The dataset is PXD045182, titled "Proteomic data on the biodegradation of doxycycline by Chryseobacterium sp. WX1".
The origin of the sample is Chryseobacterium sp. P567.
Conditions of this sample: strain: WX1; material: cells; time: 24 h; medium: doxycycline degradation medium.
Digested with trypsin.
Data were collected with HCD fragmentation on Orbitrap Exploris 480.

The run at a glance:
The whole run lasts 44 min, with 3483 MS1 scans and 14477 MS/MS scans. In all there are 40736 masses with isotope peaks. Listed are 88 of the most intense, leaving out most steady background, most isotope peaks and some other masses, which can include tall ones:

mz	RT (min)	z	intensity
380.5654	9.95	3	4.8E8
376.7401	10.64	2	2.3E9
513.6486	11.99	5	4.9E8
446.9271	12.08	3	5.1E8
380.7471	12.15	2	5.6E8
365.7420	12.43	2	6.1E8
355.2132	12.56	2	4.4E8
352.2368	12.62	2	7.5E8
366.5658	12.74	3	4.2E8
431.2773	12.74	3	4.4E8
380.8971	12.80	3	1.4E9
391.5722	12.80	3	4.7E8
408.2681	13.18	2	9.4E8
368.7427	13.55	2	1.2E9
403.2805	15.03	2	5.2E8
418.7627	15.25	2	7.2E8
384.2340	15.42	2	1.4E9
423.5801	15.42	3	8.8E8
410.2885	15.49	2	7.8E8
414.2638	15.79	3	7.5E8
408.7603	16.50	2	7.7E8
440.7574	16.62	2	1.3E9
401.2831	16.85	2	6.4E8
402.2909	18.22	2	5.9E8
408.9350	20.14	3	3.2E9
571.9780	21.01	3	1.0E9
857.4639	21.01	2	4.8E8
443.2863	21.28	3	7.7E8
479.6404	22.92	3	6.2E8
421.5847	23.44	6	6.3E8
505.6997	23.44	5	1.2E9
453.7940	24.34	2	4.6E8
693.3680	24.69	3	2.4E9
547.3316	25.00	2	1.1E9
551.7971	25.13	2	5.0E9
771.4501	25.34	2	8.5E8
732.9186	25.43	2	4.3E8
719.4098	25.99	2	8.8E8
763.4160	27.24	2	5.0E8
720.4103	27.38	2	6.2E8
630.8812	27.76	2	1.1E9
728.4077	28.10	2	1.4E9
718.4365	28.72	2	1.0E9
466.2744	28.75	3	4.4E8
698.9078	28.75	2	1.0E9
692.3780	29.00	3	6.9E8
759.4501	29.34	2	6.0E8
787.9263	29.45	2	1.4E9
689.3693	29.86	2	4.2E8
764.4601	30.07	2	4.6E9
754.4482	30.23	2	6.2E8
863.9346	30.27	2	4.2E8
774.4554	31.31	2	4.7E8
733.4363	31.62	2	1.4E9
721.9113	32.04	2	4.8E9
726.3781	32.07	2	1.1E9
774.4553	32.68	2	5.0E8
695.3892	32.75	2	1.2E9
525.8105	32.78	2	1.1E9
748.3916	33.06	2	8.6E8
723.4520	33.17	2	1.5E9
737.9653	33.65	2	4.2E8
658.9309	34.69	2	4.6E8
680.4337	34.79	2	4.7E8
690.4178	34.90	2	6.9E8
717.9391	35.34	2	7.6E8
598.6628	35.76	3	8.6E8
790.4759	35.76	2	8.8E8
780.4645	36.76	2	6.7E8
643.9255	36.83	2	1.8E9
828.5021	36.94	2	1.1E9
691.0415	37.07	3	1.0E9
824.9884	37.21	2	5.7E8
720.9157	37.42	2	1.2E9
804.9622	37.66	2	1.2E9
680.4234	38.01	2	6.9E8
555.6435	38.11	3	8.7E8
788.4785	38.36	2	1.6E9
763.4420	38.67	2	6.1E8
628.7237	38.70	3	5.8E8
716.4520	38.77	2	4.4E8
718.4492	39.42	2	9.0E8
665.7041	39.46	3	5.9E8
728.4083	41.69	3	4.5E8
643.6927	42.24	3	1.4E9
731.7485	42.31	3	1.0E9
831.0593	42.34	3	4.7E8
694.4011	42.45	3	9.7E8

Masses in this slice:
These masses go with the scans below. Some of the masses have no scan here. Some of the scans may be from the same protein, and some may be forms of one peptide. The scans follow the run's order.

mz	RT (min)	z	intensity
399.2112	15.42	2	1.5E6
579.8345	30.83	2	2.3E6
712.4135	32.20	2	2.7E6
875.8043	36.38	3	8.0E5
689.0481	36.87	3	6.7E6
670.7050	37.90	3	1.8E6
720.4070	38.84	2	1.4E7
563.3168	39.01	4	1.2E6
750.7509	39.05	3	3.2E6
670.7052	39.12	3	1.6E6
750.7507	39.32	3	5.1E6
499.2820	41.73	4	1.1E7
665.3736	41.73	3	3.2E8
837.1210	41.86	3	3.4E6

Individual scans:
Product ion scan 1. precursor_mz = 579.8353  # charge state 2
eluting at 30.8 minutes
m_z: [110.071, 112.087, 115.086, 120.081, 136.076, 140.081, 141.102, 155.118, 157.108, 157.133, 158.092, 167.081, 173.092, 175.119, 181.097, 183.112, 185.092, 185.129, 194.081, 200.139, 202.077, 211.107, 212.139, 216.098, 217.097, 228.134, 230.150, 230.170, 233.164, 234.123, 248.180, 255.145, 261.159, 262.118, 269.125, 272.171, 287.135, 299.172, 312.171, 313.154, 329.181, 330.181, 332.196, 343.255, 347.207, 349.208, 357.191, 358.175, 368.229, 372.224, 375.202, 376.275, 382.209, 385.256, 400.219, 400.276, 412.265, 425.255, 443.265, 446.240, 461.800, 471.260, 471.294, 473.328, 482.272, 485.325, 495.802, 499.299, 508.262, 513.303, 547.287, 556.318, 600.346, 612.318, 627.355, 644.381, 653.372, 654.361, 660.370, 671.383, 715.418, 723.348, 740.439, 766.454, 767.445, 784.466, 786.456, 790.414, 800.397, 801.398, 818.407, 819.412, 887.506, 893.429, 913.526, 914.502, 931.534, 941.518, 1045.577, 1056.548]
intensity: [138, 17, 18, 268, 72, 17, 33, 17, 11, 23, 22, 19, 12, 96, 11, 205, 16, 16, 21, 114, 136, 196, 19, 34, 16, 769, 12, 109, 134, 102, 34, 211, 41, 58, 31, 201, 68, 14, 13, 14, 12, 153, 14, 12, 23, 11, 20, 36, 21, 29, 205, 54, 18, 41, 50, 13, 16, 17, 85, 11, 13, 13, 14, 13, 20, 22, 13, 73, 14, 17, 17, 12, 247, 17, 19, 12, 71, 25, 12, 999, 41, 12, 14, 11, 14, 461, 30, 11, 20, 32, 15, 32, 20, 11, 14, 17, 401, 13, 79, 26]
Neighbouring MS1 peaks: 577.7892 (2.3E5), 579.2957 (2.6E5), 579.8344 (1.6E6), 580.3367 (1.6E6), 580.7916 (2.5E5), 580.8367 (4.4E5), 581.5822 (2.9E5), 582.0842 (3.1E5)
Best match: LNFIATNIPR
Confidence in the match: very high
Could also be: none found
From: a variant or close relative of Iron-regulated protein (EU348_08915, A0A411DLT8, Chryseobacterium indologenes)
Marked peaks:
mz,ion
175.119,y1
272.171,y2
385.256,y3
499.299,y4
600.346,y5
671.383,y6
784.466,y7
931.534,y8
1045.577,y9
228.134,b2
375.202,b3
660.370,b6
157.108,y1-H2O
158.092,y1-NH3
255.145,y2-NH3
368.229,y3-NH3
482.272,y4-NH3
653.372,y6-H2O
654.361,y6-NH3
766.454,y7-H2O
767.445,y7-NH3
913.526,y8-H2O
914.502,y8-NH3
211.107,b2-NH3
357.191,b3-H2O
358.175,b3-NH3
471.260,b4-NH3
200.139,a2
347.207,a3
157.133,internal-IA-CO
173.092,internal-AT
185.129,internal-IA
216.098,internal-TN
233.164,internal-FI-CO
234.123,internal-NF-CO
261.159,internal-FI
262.118,internal-NF
269.125,internal-ATN-H2O
287.135,internal-ATN
329.181,internal-TNI
332.196,internal-FIA
400.219,internal-IATN
446.240,internal-NFIA
112.087,imm(R-NH3)
120.081,imm(F)

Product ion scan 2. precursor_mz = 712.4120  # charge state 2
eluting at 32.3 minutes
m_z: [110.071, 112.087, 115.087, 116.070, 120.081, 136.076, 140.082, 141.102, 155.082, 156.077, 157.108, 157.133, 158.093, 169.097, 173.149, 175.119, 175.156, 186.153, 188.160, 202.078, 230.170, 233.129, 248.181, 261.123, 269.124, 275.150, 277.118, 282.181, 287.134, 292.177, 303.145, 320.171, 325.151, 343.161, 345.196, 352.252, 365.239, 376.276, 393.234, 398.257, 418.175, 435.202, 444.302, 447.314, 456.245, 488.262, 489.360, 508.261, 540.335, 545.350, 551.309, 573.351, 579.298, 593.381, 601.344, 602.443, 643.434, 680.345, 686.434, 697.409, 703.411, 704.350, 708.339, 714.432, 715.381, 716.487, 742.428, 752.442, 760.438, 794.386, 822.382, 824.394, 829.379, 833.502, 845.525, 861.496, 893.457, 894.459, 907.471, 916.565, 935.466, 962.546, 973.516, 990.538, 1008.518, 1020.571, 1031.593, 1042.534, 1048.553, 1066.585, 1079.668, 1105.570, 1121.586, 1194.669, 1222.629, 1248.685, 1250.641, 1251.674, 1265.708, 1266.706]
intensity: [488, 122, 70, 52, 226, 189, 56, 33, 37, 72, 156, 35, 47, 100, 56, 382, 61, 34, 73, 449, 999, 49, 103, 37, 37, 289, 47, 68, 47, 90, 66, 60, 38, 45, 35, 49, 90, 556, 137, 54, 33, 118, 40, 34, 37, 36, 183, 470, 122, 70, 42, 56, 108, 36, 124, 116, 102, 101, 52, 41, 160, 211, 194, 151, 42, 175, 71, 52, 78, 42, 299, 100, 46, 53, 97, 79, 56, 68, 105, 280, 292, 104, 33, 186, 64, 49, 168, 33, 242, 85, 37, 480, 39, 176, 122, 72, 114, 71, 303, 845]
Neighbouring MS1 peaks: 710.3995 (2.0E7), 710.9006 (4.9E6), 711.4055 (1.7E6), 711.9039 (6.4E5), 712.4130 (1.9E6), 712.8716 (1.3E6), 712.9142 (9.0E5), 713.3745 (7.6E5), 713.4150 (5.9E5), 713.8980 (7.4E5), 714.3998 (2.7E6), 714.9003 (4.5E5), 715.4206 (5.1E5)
Best match: [+229.1629]-YN[+0.9840]AENLLK[+229.1629]
Confidence in the match: very high
Could also be: none found
From: Alkaline phosphatase family protein (EU348_02420, A0A411DI81, Chryseobacterium indologenes)
Marked peaks:
mz,ion
376.276,y1
489.360,y2
602.443,y3
716.487,y4
845.525,y5
916.565,y6
1031.593,y7
393.234,b1
508.261,b2
579.298,b3
708.339,b4
822.382,b5
935.466,b6
1048.553,b7
365.239,a1
680.345,a4
794.386,a5
907.471,a6
703.411,precursor-H2O^2
136.076,imm(Y)
230.170,whole tag

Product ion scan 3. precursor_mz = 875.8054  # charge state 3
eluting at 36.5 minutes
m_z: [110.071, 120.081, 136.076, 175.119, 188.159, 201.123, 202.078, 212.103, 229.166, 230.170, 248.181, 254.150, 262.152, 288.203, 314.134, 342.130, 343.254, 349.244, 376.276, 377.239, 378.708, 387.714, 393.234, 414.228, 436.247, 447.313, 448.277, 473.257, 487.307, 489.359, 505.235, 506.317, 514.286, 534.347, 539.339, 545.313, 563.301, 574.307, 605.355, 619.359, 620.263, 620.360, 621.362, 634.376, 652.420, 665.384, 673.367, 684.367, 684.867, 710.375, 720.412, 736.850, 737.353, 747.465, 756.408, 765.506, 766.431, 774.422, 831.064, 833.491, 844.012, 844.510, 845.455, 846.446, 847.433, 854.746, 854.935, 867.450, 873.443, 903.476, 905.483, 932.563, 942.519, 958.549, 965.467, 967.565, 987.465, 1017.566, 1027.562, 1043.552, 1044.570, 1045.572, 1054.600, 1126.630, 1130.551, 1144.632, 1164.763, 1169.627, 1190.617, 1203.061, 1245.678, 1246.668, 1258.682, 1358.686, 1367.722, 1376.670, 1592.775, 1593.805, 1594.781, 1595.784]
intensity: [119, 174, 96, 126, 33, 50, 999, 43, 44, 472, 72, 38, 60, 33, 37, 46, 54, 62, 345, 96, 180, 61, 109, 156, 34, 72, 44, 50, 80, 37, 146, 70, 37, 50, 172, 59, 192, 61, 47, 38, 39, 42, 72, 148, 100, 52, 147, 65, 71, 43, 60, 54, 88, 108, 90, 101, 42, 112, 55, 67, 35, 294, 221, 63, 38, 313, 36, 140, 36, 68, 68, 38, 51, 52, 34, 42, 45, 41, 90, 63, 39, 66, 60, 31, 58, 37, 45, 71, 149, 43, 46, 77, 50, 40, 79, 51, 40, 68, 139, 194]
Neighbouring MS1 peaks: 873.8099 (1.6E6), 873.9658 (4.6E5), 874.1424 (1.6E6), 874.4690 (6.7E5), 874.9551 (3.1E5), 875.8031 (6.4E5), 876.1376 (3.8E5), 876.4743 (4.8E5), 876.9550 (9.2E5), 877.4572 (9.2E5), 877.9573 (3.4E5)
Best match: [+229.1629]-AGDTVTAISVNPTDSSDLLYK[+229.1629]
Confidence in the match: very high
Could also be: none found
From: Electron transfer flavoprotein subunit alpha/FixB family protein (EG352_04240, A0A1Z3W113, Chryseobacterium indologenes)
Marked peaks:
mz,ion
376.276,y1
539.339,y2
652.420,y3
765.506,y4
967.565,y6
1054.600,y7
1169.627,y8
1367.722,y10
684.367,y10^2
473.257,b3
574.307,b4
673.367,b5
774.422,b6
845.455,b7
958.549,b8
1045.572,b9
1144.632,b10
1258.682,b11
756.408,b6-H2O
1027.562,b9-H2O
1126.630,b10-H2O
314.134,internal-PTD
136.076,imm(Y)
230.170,whole tag
684.867,y10^2 13C

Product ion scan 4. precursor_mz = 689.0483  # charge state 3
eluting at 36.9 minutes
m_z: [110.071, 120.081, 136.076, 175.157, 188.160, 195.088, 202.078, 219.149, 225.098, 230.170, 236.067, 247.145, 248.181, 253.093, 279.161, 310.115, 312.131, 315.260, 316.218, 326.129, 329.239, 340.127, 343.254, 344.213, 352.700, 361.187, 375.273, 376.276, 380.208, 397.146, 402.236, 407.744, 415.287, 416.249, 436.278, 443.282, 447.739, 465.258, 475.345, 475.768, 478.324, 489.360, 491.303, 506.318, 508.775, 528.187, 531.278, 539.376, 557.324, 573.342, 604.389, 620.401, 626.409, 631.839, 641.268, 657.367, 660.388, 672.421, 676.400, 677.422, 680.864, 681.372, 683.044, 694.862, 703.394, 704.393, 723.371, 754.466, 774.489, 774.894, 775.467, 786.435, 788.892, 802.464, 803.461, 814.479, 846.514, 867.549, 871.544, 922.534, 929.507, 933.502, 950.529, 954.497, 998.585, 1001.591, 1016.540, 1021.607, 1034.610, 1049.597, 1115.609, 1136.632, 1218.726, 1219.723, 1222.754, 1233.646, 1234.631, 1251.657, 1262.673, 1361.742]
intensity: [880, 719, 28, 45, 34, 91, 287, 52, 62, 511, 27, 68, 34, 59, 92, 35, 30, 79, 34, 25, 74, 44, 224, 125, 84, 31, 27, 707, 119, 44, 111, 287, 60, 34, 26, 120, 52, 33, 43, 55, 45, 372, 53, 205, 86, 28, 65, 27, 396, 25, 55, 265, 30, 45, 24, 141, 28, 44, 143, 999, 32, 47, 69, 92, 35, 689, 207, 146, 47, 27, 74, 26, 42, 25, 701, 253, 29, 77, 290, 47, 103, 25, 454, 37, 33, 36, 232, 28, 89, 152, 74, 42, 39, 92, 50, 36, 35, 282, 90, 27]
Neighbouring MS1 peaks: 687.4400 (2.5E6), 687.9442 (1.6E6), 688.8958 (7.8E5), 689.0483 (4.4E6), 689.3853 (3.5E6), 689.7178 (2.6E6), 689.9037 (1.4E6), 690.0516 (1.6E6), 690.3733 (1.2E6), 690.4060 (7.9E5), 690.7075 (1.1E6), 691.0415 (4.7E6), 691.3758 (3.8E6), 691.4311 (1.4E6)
Best match: [+229.1629]-NVNFVFVSDHGMIK[+229.1629]
Confidence in the match: very high
Could also be: none found
From: Alkaline phosphatase family protein (EU348_02420, A0A411DI81, Chryseobacterium indologenes)
Marked peaks:
mz,ion
376.276,y1
489.360,y2
620.401,y3
677.422,y4
814.479,y5
407.744,y5^2
929.507,y6
465.258,y6^2
1016.540,y7
508.775,y7^2
1115.609,y8
1262.673,y9
631.839,y9^2
1361.742,y10
681.372,y10^2
344.213,b1
443.282,b2
557.324,b3
704.393,b4
803.461,b5
950.529,b6
1049.597,b7
1136.632,b8
1251.657,b9
694.862,b10^2
723.371,b11^2
788.892,b12^2
786.435,b5-NH3
933.502,b6-NH3
1233.646,b9-H2O
1234.631,b9-NH3
316.218,a1
415.287,a2
676.400,a4
775.467,a5
922.534,a6
1021.607,a7
683.044,precursor-H2O^3
195.088,internal-HG
219.149,internal-FV-CO
225.098,internal-DH-CO
247.145,internal-FV
253.093,internal-DH
310.115,internal-DHG
326.129,internal-HGM
340.127,internal-SDH
361.187,internal-VNF
397.146,internal-SDHG
110.071,imm(H)
120.081,imm(F)
230.170,whole tag

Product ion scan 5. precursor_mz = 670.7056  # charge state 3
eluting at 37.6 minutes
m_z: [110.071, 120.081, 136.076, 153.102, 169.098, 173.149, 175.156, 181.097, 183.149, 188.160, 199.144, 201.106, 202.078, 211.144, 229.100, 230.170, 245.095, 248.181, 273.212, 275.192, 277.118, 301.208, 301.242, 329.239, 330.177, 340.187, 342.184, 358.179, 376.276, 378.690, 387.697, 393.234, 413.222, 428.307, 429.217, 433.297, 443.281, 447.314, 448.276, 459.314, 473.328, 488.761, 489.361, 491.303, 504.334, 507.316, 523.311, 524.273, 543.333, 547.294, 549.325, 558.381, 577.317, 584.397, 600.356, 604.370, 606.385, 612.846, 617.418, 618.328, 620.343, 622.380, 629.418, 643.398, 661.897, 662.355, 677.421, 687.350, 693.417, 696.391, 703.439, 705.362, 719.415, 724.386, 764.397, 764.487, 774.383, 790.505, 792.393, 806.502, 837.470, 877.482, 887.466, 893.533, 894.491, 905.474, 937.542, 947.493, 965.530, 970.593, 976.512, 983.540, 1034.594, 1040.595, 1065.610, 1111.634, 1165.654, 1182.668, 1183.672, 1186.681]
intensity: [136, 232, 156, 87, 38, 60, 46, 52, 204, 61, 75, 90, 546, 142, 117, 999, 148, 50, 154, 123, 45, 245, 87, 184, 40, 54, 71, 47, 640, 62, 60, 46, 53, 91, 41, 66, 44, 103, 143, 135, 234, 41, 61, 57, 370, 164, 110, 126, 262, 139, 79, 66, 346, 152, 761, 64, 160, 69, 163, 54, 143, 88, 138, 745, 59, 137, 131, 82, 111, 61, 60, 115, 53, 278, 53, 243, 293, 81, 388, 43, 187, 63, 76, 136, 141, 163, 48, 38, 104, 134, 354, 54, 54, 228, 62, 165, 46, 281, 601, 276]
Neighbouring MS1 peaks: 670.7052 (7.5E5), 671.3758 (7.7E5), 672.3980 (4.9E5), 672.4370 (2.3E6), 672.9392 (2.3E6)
Best match: [+229.1629]-TTDASSIAPM[+15.9949]LAVMK[+229.1629]
Confidence in the match: high
Could also be: [+229.1629]-TTDASSIAPMLAVM[+15.9949]K[+229.1629], very low
The fragments leave the site open.
From: Electron transfer flavoprotein subunit alpha/FixB family protein (EG352_04240, A0A1Z3W113, Chryseobacterium indologenes)
Marked peaks (first sequence):
mz,ion
376.276,y1
507.316,y2
606.385,y3
677.421,y4
790.505,y5
937.542,y6
1034.594,y7
547.294,b3
618.328,b4
705.362,b5
792.393,b6
905.474,b7
976.512,b8
970.593,y7-CH4SO
687.350,b5-H2O
774.383,b6-H2O
887.466,b7-H2O
764.397,a6
877.482,a7
230.170,whole tag

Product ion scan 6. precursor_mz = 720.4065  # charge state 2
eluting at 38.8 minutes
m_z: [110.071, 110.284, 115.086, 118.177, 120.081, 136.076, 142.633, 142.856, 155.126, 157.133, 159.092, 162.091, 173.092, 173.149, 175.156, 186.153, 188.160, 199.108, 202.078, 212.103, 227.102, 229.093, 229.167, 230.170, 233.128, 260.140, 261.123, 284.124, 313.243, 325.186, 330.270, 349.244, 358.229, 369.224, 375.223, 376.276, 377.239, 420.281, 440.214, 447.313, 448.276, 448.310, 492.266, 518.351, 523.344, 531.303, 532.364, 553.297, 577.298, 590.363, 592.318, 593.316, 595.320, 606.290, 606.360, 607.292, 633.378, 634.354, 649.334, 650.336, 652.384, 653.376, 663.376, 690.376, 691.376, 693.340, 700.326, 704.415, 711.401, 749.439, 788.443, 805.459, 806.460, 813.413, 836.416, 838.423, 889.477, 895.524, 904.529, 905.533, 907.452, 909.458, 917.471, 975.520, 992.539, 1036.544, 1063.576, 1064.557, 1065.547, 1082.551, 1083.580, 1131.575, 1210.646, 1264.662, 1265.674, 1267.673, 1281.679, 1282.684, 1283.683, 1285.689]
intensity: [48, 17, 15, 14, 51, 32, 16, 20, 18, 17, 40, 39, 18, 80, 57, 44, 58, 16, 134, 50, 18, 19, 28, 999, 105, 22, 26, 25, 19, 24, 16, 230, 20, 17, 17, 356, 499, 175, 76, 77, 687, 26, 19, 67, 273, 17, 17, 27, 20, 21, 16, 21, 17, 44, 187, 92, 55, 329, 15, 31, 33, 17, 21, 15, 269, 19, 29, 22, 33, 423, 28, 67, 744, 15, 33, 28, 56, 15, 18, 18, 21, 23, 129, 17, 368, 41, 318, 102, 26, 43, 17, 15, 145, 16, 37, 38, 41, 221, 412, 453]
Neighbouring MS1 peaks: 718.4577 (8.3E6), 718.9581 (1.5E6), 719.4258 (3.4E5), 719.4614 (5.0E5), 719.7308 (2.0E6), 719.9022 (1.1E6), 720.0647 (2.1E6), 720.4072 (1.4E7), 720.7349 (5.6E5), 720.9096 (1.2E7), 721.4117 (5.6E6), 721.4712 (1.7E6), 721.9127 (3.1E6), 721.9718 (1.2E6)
Best match: [+229.1629]-FAWGPEFK[+229.1629]
Confidence in the match: very high
Could also be: none found
From: Alkaline phosphatase family protein (EU348_02420, A0A411DI81, Chryseobacterium indologenes)
Marked peaks:
mz,ion
376.276,y1
523.344,y2
652.384,y3
749.439,y4
375.223,y4^2
806.460,y5
992.539,y6
1063.576,y7
377.239,b1
448.276,b2
634.354,b3
691.376,b4
917.471,b6
975.520,y6-NH3
349.244,a1
420.281,a2
606.360,a3
889.477,a6
711.401,precursor-H2O^2
199.108,internal-PE-CO
227.102,internal-PE
284.124,internal-GPE
120.081,imm(F)
159.092,imm(W)
230.170,whole tag

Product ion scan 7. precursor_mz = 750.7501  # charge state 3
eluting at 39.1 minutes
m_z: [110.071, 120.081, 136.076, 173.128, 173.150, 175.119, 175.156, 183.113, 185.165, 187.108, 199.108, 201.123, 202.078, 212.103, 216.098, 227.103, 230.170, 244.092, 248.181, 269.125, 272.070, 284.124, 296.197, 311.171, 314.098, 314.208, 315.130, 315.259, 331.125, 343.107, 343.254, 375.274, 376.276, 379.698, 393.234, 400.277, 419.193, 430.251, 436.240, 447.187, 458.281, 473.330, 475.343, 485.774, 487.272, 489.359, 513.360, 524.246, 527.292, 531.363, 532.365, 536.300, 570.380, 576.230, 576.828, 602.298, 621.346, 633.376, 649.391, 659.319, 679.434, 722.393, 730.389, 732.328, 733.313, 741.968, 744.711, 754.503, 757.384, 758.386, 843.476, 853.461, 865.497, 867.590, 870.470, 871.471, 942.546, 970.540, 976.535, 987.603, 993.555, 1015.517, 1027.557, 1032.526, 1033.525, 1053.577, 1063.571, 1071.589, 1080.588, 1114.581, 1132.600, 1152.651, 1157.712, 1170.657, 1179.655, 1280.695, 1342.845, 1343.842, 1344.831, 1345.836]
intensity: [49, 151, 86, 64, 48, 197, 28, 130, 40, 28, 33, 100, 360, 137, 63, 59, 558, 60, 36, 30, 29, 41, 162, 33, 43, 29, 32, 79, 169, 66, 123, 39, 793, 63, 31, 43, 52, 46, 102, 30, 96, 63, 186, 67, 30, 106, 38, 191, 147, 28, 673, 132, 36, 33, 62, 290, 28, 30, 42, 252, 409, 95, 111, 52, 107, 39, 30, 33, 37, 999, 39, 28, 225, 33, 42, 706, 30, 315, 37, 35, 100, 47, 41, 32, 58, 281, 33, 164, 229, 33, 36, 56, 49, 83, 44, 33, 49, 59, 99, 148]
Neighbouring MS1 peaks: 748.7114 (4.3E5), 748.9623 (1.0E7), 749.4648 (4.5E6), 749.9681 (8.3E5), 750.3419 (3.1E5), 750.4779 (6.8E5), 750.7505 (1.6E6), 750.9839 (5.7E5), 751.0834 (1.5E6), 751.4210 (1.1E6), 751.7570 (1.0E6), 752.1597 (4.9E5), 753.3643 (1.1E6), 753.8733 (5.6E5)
Best match: [+229.1629]-AEGN[+0.9840]GVIVTVSQN[+0.9840]AFGVK[+229.1629]
Confidence in the match: very high
Could also be: none found
From: Electron transfer flavoprotein subunit alpha/FixB family protein (EG352_04240, A0A1Z3W113, Chryseobacterium indologenes)
Marked peaks:
mz,ion
376.276,y1
475.343,y2
532.365,y3
679.434,y4
865.497,y6
993.555,y7
1080.588,y8
1179.655,y9
1280.695,y10
430.251,b2
487.272,b3
602.298,b4
659.319,b5
758.386,b6
871.471,b7
970.540,b8
1071.589,b9
1170.657,b10
976.535,y7-NH3
1063.571,y8-NH3
853.461,b7-H2O
1053.577,b9-H2O
1152.651,b10-H2O
730.389,a6
843.476,a7
942.546,a8
173.128,internal-VT-CO
183.113,internal-VT-H2O
187.108,internal-VS
201.123,internal-VT
216.098,internal-SQ
244.092,internal-QN[+0.9840]
296.197,internal-IVT-H2O
314.208,internal-IVT
315.130,internal-QN[+0.9840]A
331.125,internal-SQN[+0.9840]
120.081,imm(F)
230.170,whole tag

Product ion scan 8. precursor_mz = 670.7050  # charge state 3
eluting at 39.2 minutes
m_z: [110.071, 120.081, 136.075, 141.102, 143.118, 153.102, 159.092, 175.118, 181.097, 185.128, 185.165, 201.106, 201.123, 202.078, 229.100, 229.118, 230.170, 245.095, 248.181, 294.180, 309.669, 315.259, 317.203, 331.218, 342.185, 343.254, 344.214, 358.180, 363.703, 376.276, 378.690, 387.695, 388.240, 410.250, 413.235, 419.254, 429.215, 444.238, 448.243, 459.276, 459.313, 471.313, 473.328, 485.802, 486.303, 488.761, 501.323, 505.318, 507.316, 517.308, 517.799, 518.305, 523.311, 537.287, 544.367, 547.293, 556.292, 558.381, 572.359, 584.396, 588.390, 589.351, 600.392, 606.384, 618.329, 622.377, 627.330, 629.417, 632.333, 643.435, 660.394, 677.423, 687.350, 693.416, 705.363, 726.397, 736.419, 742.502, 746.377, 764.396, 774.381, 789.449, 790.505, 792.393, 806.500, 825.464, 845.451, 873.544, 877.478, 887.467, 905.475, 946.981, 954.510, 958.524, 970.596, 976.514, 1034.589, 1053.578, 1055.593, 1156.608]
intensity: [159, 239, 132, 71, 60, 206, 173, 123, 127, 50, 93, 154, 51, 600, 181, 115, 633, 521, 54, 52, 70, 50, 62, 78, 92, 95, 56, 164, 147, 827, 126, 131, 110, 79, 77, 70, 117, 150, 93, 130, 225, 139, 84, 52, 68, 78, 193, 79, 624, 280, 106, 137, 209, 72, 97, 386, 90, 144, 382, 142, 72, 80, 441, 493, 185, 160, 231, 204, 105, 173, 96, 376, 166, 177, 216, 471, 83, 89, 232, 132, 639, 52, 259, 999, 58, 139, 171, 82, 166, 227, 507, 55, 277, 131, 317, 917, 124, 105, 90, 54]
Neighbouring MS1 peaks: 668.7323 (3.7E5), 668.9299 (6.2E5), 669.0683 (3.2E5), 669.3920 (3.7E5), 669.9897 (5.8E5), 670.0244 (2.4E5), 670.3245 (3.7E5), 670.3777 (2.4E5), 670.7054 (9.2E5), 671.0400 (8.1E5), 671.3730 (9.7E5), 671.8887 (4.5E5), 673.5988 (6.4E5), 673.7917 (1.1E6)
The same precursor as scan 5, but 2 min later. The peaks in common include that scan's b7, b8, y1, y2, y3, y4, y5 and y7.
Best match: [+229.1629]-TTDASSIAPM[+15.9949]LAVMK[+229.1629]
Confidence in the match: very high
Could also be: none found
From: Electron transfer flavoprotein subunit alpha/FixB family protein (EG352_04240, A0A1Z3W113, Chryseobacterium indologenes)
Marked peaks:
mz,ion
376.276,y1
507.316,y2
606.384,y3
677.423,y4
790.505,y5
1034.589,y7
517.799,y7^2
331.218,b1
547.293,b3
618.329,b4
705.363,b5
792.393,b6
905.475,b7
976.514,b8
660.394,y4-NH3
873.544,y6-CH4SO
970.596,y7-CH4SO
485.802,y7-CH4SO^2
687.350,b5-H2O
774.381,b6-H2O
887.467,b7-H2O
1156.608,b10-CH4SO
764.396,a6
877.478,a7
358.180,internal-PM[+15.9949]L
429.215,internal-IAPM[+15.9949]
230.170,whole tag
518.305,y7^2 13C

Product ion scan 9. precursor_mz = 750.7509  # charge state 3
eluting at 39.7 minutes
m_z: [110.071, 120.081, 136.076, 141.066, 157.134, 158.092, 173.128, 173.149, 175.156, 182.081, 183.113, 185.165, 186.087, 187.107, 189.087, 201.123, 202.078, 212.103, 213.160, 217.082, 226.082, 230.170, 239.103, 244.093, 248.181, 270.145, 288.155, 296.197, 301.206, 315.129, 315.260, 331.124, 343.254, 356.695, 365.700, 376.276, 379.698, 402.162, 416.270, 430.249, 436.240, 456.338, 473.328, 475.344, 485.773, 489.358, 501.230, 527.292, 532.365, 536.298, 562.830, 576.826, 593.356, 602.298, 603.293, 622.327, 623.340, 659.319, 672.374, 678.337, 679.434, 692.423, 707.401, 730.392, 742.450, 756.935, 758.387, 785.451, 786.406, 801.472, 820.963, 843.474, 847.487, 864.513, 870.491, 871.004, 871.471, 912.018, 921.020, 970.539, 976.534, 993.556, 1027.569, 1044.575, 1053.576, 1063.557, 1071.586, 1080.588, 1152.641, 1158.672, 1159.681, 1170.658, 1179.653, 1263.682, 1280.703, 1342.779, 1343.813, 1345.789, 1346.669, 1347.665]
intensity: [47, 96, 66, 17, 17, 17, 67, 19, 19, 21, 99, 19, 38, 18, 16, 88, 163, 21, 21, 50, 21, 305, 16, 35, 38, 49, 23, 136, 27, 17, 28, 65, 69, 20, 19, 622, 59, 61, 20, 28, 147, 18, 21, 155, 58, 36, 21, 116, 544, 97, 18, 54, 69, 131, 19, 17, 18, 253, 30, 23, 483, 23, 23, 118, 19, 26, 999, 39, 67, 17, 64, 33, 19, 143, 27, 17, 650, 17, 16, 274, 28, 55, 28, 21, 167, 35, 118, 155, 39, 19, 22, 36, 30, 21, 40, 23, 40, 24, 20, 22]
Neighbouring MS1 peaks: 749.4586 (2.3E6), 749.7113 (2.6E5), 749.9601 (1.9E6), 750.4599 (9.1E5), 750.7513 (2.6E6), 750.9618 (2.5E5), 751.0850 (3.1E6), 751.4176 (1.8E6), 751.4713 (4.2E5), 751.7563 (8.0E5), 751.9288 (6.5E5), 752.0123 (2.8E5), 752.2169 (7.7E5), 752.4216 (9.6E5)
The same precursor as scan 7. A modification may sit on another residue here, which would move the fragments between the two sites. Shared peaks include that scan's y1, y2, y3, y4, y7, y8, y9 and y10.
Best match: [+229.1629]-AEGN[+0.9840]GVIVTVSQ[+0.9840]NAFGVK[+229.1629]
Confidence in the match: high
Could also be: none found
From: Electron transfer flavoprotein subunit alpha/FixB family protein (EG352_04240, A0A1Z3W113, Chryseobacterium indologenes)
Marked peaks:
mz,ion
376.276,y1
475.344,y2
532.365,y3
679.434,y4
864.513,y6
993.556,y7
1080.588,y8
1179.653,y9
1280.703,y10
301.206,b1
430.249,b2
602.298,b4
659.319,b5
758.387,b6
871.471,b7
970.539,b8
1071.586,b9
1170.658,b10
847.487,y6-NH3
976.534,y7-NH3
1063.557,y8-NH3
1263.682,y10-NH3
1053.576,b9-H2O
1152.641,b10-H2O
730.392,a6
843.474,a7
158.092,internal-NA-CO
173.128,internal-VT-CO
183.113,internal-VT-H2O
185.165,internal-VI-CO
186.087,internal-NA
187.107,internal-VS
189.087,internal-SQ[+0.9840]-CO
201.123,internal-VT
213.160,internal-VI
217.082,internal-SQ[+0.9840]
244.093,internal-Q[+0.9840]N
270.145,internal-TVS-H2O
288.155,internal-TVS
315.129,internal-Q[+0.9840]NA
331.124,internal-SQ[+0.9840]N
402.162,internal-SQ[+0.9840]NA
120.081,imm(F)
230.170,whole tag

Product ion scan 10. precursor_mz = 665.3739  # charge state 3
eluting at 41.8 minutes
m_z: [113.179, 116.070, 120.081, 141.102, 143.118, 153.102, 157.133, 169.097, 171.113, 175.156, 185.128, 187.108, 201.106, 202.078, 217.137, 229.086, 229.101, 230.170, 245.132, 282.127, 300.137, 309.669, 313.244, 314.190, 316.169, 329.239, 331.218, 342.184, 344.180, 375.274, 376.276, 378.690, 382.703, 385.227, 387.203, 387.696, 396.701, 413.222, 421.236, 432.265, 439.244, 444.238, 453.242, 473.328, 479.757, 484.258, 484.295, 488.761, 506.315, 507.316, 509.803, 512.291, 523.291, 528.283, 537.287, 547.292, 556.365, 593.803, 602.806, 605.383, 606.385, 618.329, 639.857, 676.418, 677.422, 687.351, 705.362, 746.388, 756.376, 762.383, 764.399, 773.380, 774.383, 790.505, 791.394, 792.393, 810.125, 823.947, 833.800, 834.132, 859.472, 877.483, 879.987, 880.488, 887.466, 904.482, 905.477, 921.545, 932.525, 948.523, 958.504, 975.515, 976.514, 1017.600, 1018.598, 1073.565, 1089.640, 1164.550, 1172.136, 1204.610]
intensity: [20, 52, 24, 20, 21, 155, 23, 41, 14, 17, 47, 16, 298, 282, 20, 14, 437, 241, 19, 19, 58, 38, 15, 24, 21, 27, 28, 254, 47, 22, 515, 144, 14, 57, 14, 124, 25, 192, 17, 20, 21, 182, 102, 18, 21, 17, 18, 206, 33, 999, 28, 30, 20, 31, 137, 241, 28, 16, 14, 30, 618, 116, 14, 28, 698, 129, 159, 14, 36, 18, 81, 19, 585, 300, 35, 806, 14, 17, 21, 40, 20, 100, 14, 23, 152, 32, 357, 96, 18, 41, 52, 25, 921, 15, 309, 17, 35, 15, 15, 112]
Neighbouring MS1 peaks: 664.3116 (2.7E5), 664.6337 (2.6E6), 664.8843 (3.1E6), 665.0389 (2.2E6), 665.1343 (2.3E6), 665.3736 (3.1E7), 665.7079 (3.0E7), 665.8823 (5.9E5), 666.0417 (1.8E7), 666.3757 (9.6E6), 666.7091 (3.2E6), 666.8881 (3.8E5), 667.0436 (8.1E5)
Against scan 8, the neutral mass is about 15.99 Da lighter. The peaks in common include scan 8's b6, b7, b8, y1, y2, y3, y4 and y5. Shifted by that mass, divided by the ion's charge: scan 8's y7 to 1018.598, y7^2 to 509.803.
Best match: [+229.1629]-TTDASSIAPMLAVMK[+229.1629]
Confidence in the match: very high
Could also be: none found
From: Electron transfer flavoprotein subunit alpha/FixB family protein (EG352_04240, A0A1Z3W113, Chryseobacterium indologenes)
Marked peaks:
mz,ion
376.276,y1
507.316,y2
606.385,y3
677.422,y4
790.505,y5
921.545,y6
1018.598,y7
509.803,y7^2
1089.640,y8
331.218,b1
432.265,b2
547.292,b3
618.329,b4
705.362,b5
792.393,b6
905.477,b7
976.514,b8
1073.565,b9
1204.610,b10
687.351,b5-H2O
774.383,b6-H2O
887.466,b7-H2O
958.504,b8-H2O
764.399,a6
877.483,a7
948.523,a8
141.102,internal-AP-CO
143.118,internal-AV-CO
157.133,internal-IA-CO
169.097,internal-AP
171.113,internal-AV
185.128,internal-IA
201.106,internal-PM-CO
217.137,internal-ML-CO
229.101,internal-PM
245.132,internal-ML
300.137,internal-APM
316.169,internal-MLA
342.184,internal-PML
413.222,internal-IAPM
512.291,internal-PMLAV
230.170,whole tag

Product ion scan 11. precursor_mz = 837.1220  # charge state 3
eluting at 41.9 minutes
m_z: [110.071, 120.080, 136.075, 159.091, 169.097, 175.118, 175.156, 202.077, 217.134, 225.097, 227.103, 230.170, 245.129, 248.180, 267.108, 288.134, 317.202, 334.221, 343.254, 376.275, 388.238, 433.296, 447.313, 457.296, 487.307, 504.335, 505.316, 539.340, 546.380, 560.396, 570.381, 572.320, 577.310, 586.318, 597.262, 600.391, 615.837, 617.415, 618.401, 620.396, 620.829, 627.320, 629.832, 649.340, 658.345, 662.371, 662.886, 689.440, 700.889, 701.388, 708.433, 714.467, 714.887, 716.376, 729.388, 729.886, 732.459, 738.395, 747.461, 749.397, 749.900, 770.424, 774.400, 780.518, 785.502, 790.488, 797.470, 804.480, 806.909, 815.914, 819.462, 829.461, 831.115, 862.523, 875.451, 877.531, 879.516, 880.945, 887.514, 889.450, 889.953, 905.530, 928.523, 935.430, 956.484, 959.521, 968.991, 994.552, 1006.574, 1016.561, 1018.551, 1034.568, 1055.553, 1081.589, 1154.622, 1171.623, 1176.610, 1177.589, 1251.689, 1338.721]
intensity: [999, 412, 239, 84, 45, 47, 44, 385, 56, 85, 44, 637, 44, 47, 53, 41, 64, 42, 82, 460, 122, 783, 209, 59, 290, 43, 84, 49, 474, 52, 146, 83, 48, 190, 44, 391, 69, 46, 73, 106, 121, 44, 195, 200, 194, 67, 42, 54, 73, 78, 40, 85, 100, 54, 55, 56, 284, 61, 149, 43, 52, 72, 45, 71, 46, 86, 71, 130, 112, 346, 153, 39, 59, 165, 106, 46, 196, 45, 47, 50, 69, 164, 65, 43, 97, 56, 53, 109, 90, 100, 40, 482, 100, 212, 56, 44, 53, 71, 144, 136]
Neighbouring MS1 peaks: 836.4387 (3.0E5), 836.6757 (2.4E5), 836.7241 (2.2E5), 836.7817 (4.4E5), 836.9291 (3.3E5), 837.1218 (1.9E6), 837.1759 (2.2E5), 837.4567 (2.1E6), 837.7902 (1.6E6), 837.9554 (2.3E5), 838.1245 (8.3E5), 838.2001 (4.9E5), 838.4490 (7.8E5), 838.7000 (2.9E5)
Best match: [+229.1629]-SAVLFGTEHSGLSDFWIGK[+229.1629]
Confidence in the match: very high
Could also be: none found
From: RNA methyltransferase (EU348_12450, A0A411DNK7, Chryseobacterium indologenes)
Marked peaks:
mz,ion
376.275,y1
433.296,y2
546.380,y3
732.459,y4
994.552,y6
1081.589,y7
1251.689,y9
1338.721,y10
738.395,y11^2
317.202,b1
388.238,b2
487.307,b3
600.391,b4
747.461,b5
804.480,b6
905.530,b7
1034.568,b8
1171.623,b9
586.318,b9^2
629.832,b10^2
658.345,b11^2
714.887,b12^2
815.914,b14^2
889.450,b15^2
729.388,y11-H2O^2
729.886,y11-NH3^2
887.514,b7-H2O
1016.561,b8-H2O
577.310,b9-H2O^2
620.829,b10-H2O^2
649.340,b11-H2O^2
749.397,b13-H2O^2
806.909,b14-H2O^2
877.531,a7
1006.574,a8
831.115,precursor-H2O^3
225.097,internal-HS
267.108,internal-EH
110.071,imm(H)
120.080,imm(F)
159.091,imm(W)
230.170,whole tag
749.900,b13-H2O^2 13C
889.953,b15^2 13C

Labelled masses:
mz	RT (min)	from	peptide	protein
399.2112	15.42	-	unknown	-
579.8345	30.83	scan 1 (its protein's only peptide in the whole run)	LNFIATNIPR	a variant or close relative of Iron-regulated protein (A0A411DLT8) (rests on one peptide)
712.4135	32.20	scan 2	[+229.1629]-YN[+0.9840]AENLLK[+229.1629]	Alkaline phosphatase family protein (A0A411DI81)
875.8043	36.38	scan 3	[+229.1629]-AGDTVTAISVNPTDSSDLLYK[+229.1629]	Electron transfer flavoprotein subunit alpha/FixB family protein (A0A1Z3W113)
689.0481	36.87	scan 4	[+229.1629]-NVNFVFVSDHGMIK[+229.1629]	Alkaline phosphatase family protein (A0A411DI81)
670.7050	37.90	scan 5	[+229.1629]-TTDASSIAPM[+15.9949]LAVMK[+229.1629] (site uncertain)	Electron transfer flavoprotein subunit alpha/FixB family protein (A0A1Z3W113)
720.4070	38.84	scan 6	[+229.1629]-FAWGPEFK[+229.1629]	Alkaline phosphatase family protein (A0A411DI81)
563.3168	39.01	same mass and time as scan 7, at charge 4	[+229.1629]-AEGN[+0.9840]GVIVTVSQN[+0.9840]AFGVK[+229.1629]	Electron transfer flavoprotein subunit alpha/FixB family protein (A0A1Z3W113)
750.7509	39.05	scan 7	[+229.1629]-AEGN[+0.9840]GVIVTVSQN[+0.9840]AFGVK[+229.1629]	Electron transfer flavoprotein subunit alpha/FixB family protein (A0A1Z3W113)
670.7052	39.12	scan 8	[+229.1629]-TTDASSIAPM[+15.9949]LAVMK[+229.1629]	Electron transfer flavoprotein subunit alpha/FixB family protein (A0A1Z3W113)
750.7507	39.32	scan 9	[+229.1629]-AEGN[+0.9840]GVIVTVSQ[+0.9840]NAFGVK[+229.1629]	Electron transfer flavoprotein subunit alpha/FixB family protein (A0A1Z3W113)
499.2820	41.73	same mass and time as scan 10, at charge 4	[+229.1629]-TTDASSIAPMLAVMK[+229.1629]	Electron transfer flavoprotein subunit alpha/FixB family protein (A0A1Z3W113)
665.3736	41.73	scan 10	[+229.1629]-TTDASSIAPMLAVMK[+229.1629]	Electron transfer flavoprotein subunit alpha/FixB family protein (A0A1Z3W113)
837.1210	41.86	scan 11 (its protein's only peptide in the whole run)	[+229.1629]-SAVLFGTEHSGLSDFWIGK[+229.1629]	RNA methyltransferase (A0A411DNK7) (rests on one peptide)

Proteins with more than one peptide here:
- Scans 2, 4 and 6: 3 peptides of Alkaline phosphatase family protein (EU348_02420, A0A411DI81, Chryseobacterium indologenes). These scans cover residues 61-68, 246-259 and 376-383 of its 427 residues.
- Scans 3, 5, 7, 8, 9 and 10: 3 peptides of Electron transfer flavoprotein subunit alpha/FixB family protein (EG352_04240, A0A1Z3W113, Chryseobacterium indologenes). These scans cover residues 32-52, 92-106 and 141-158 of its 315 residues.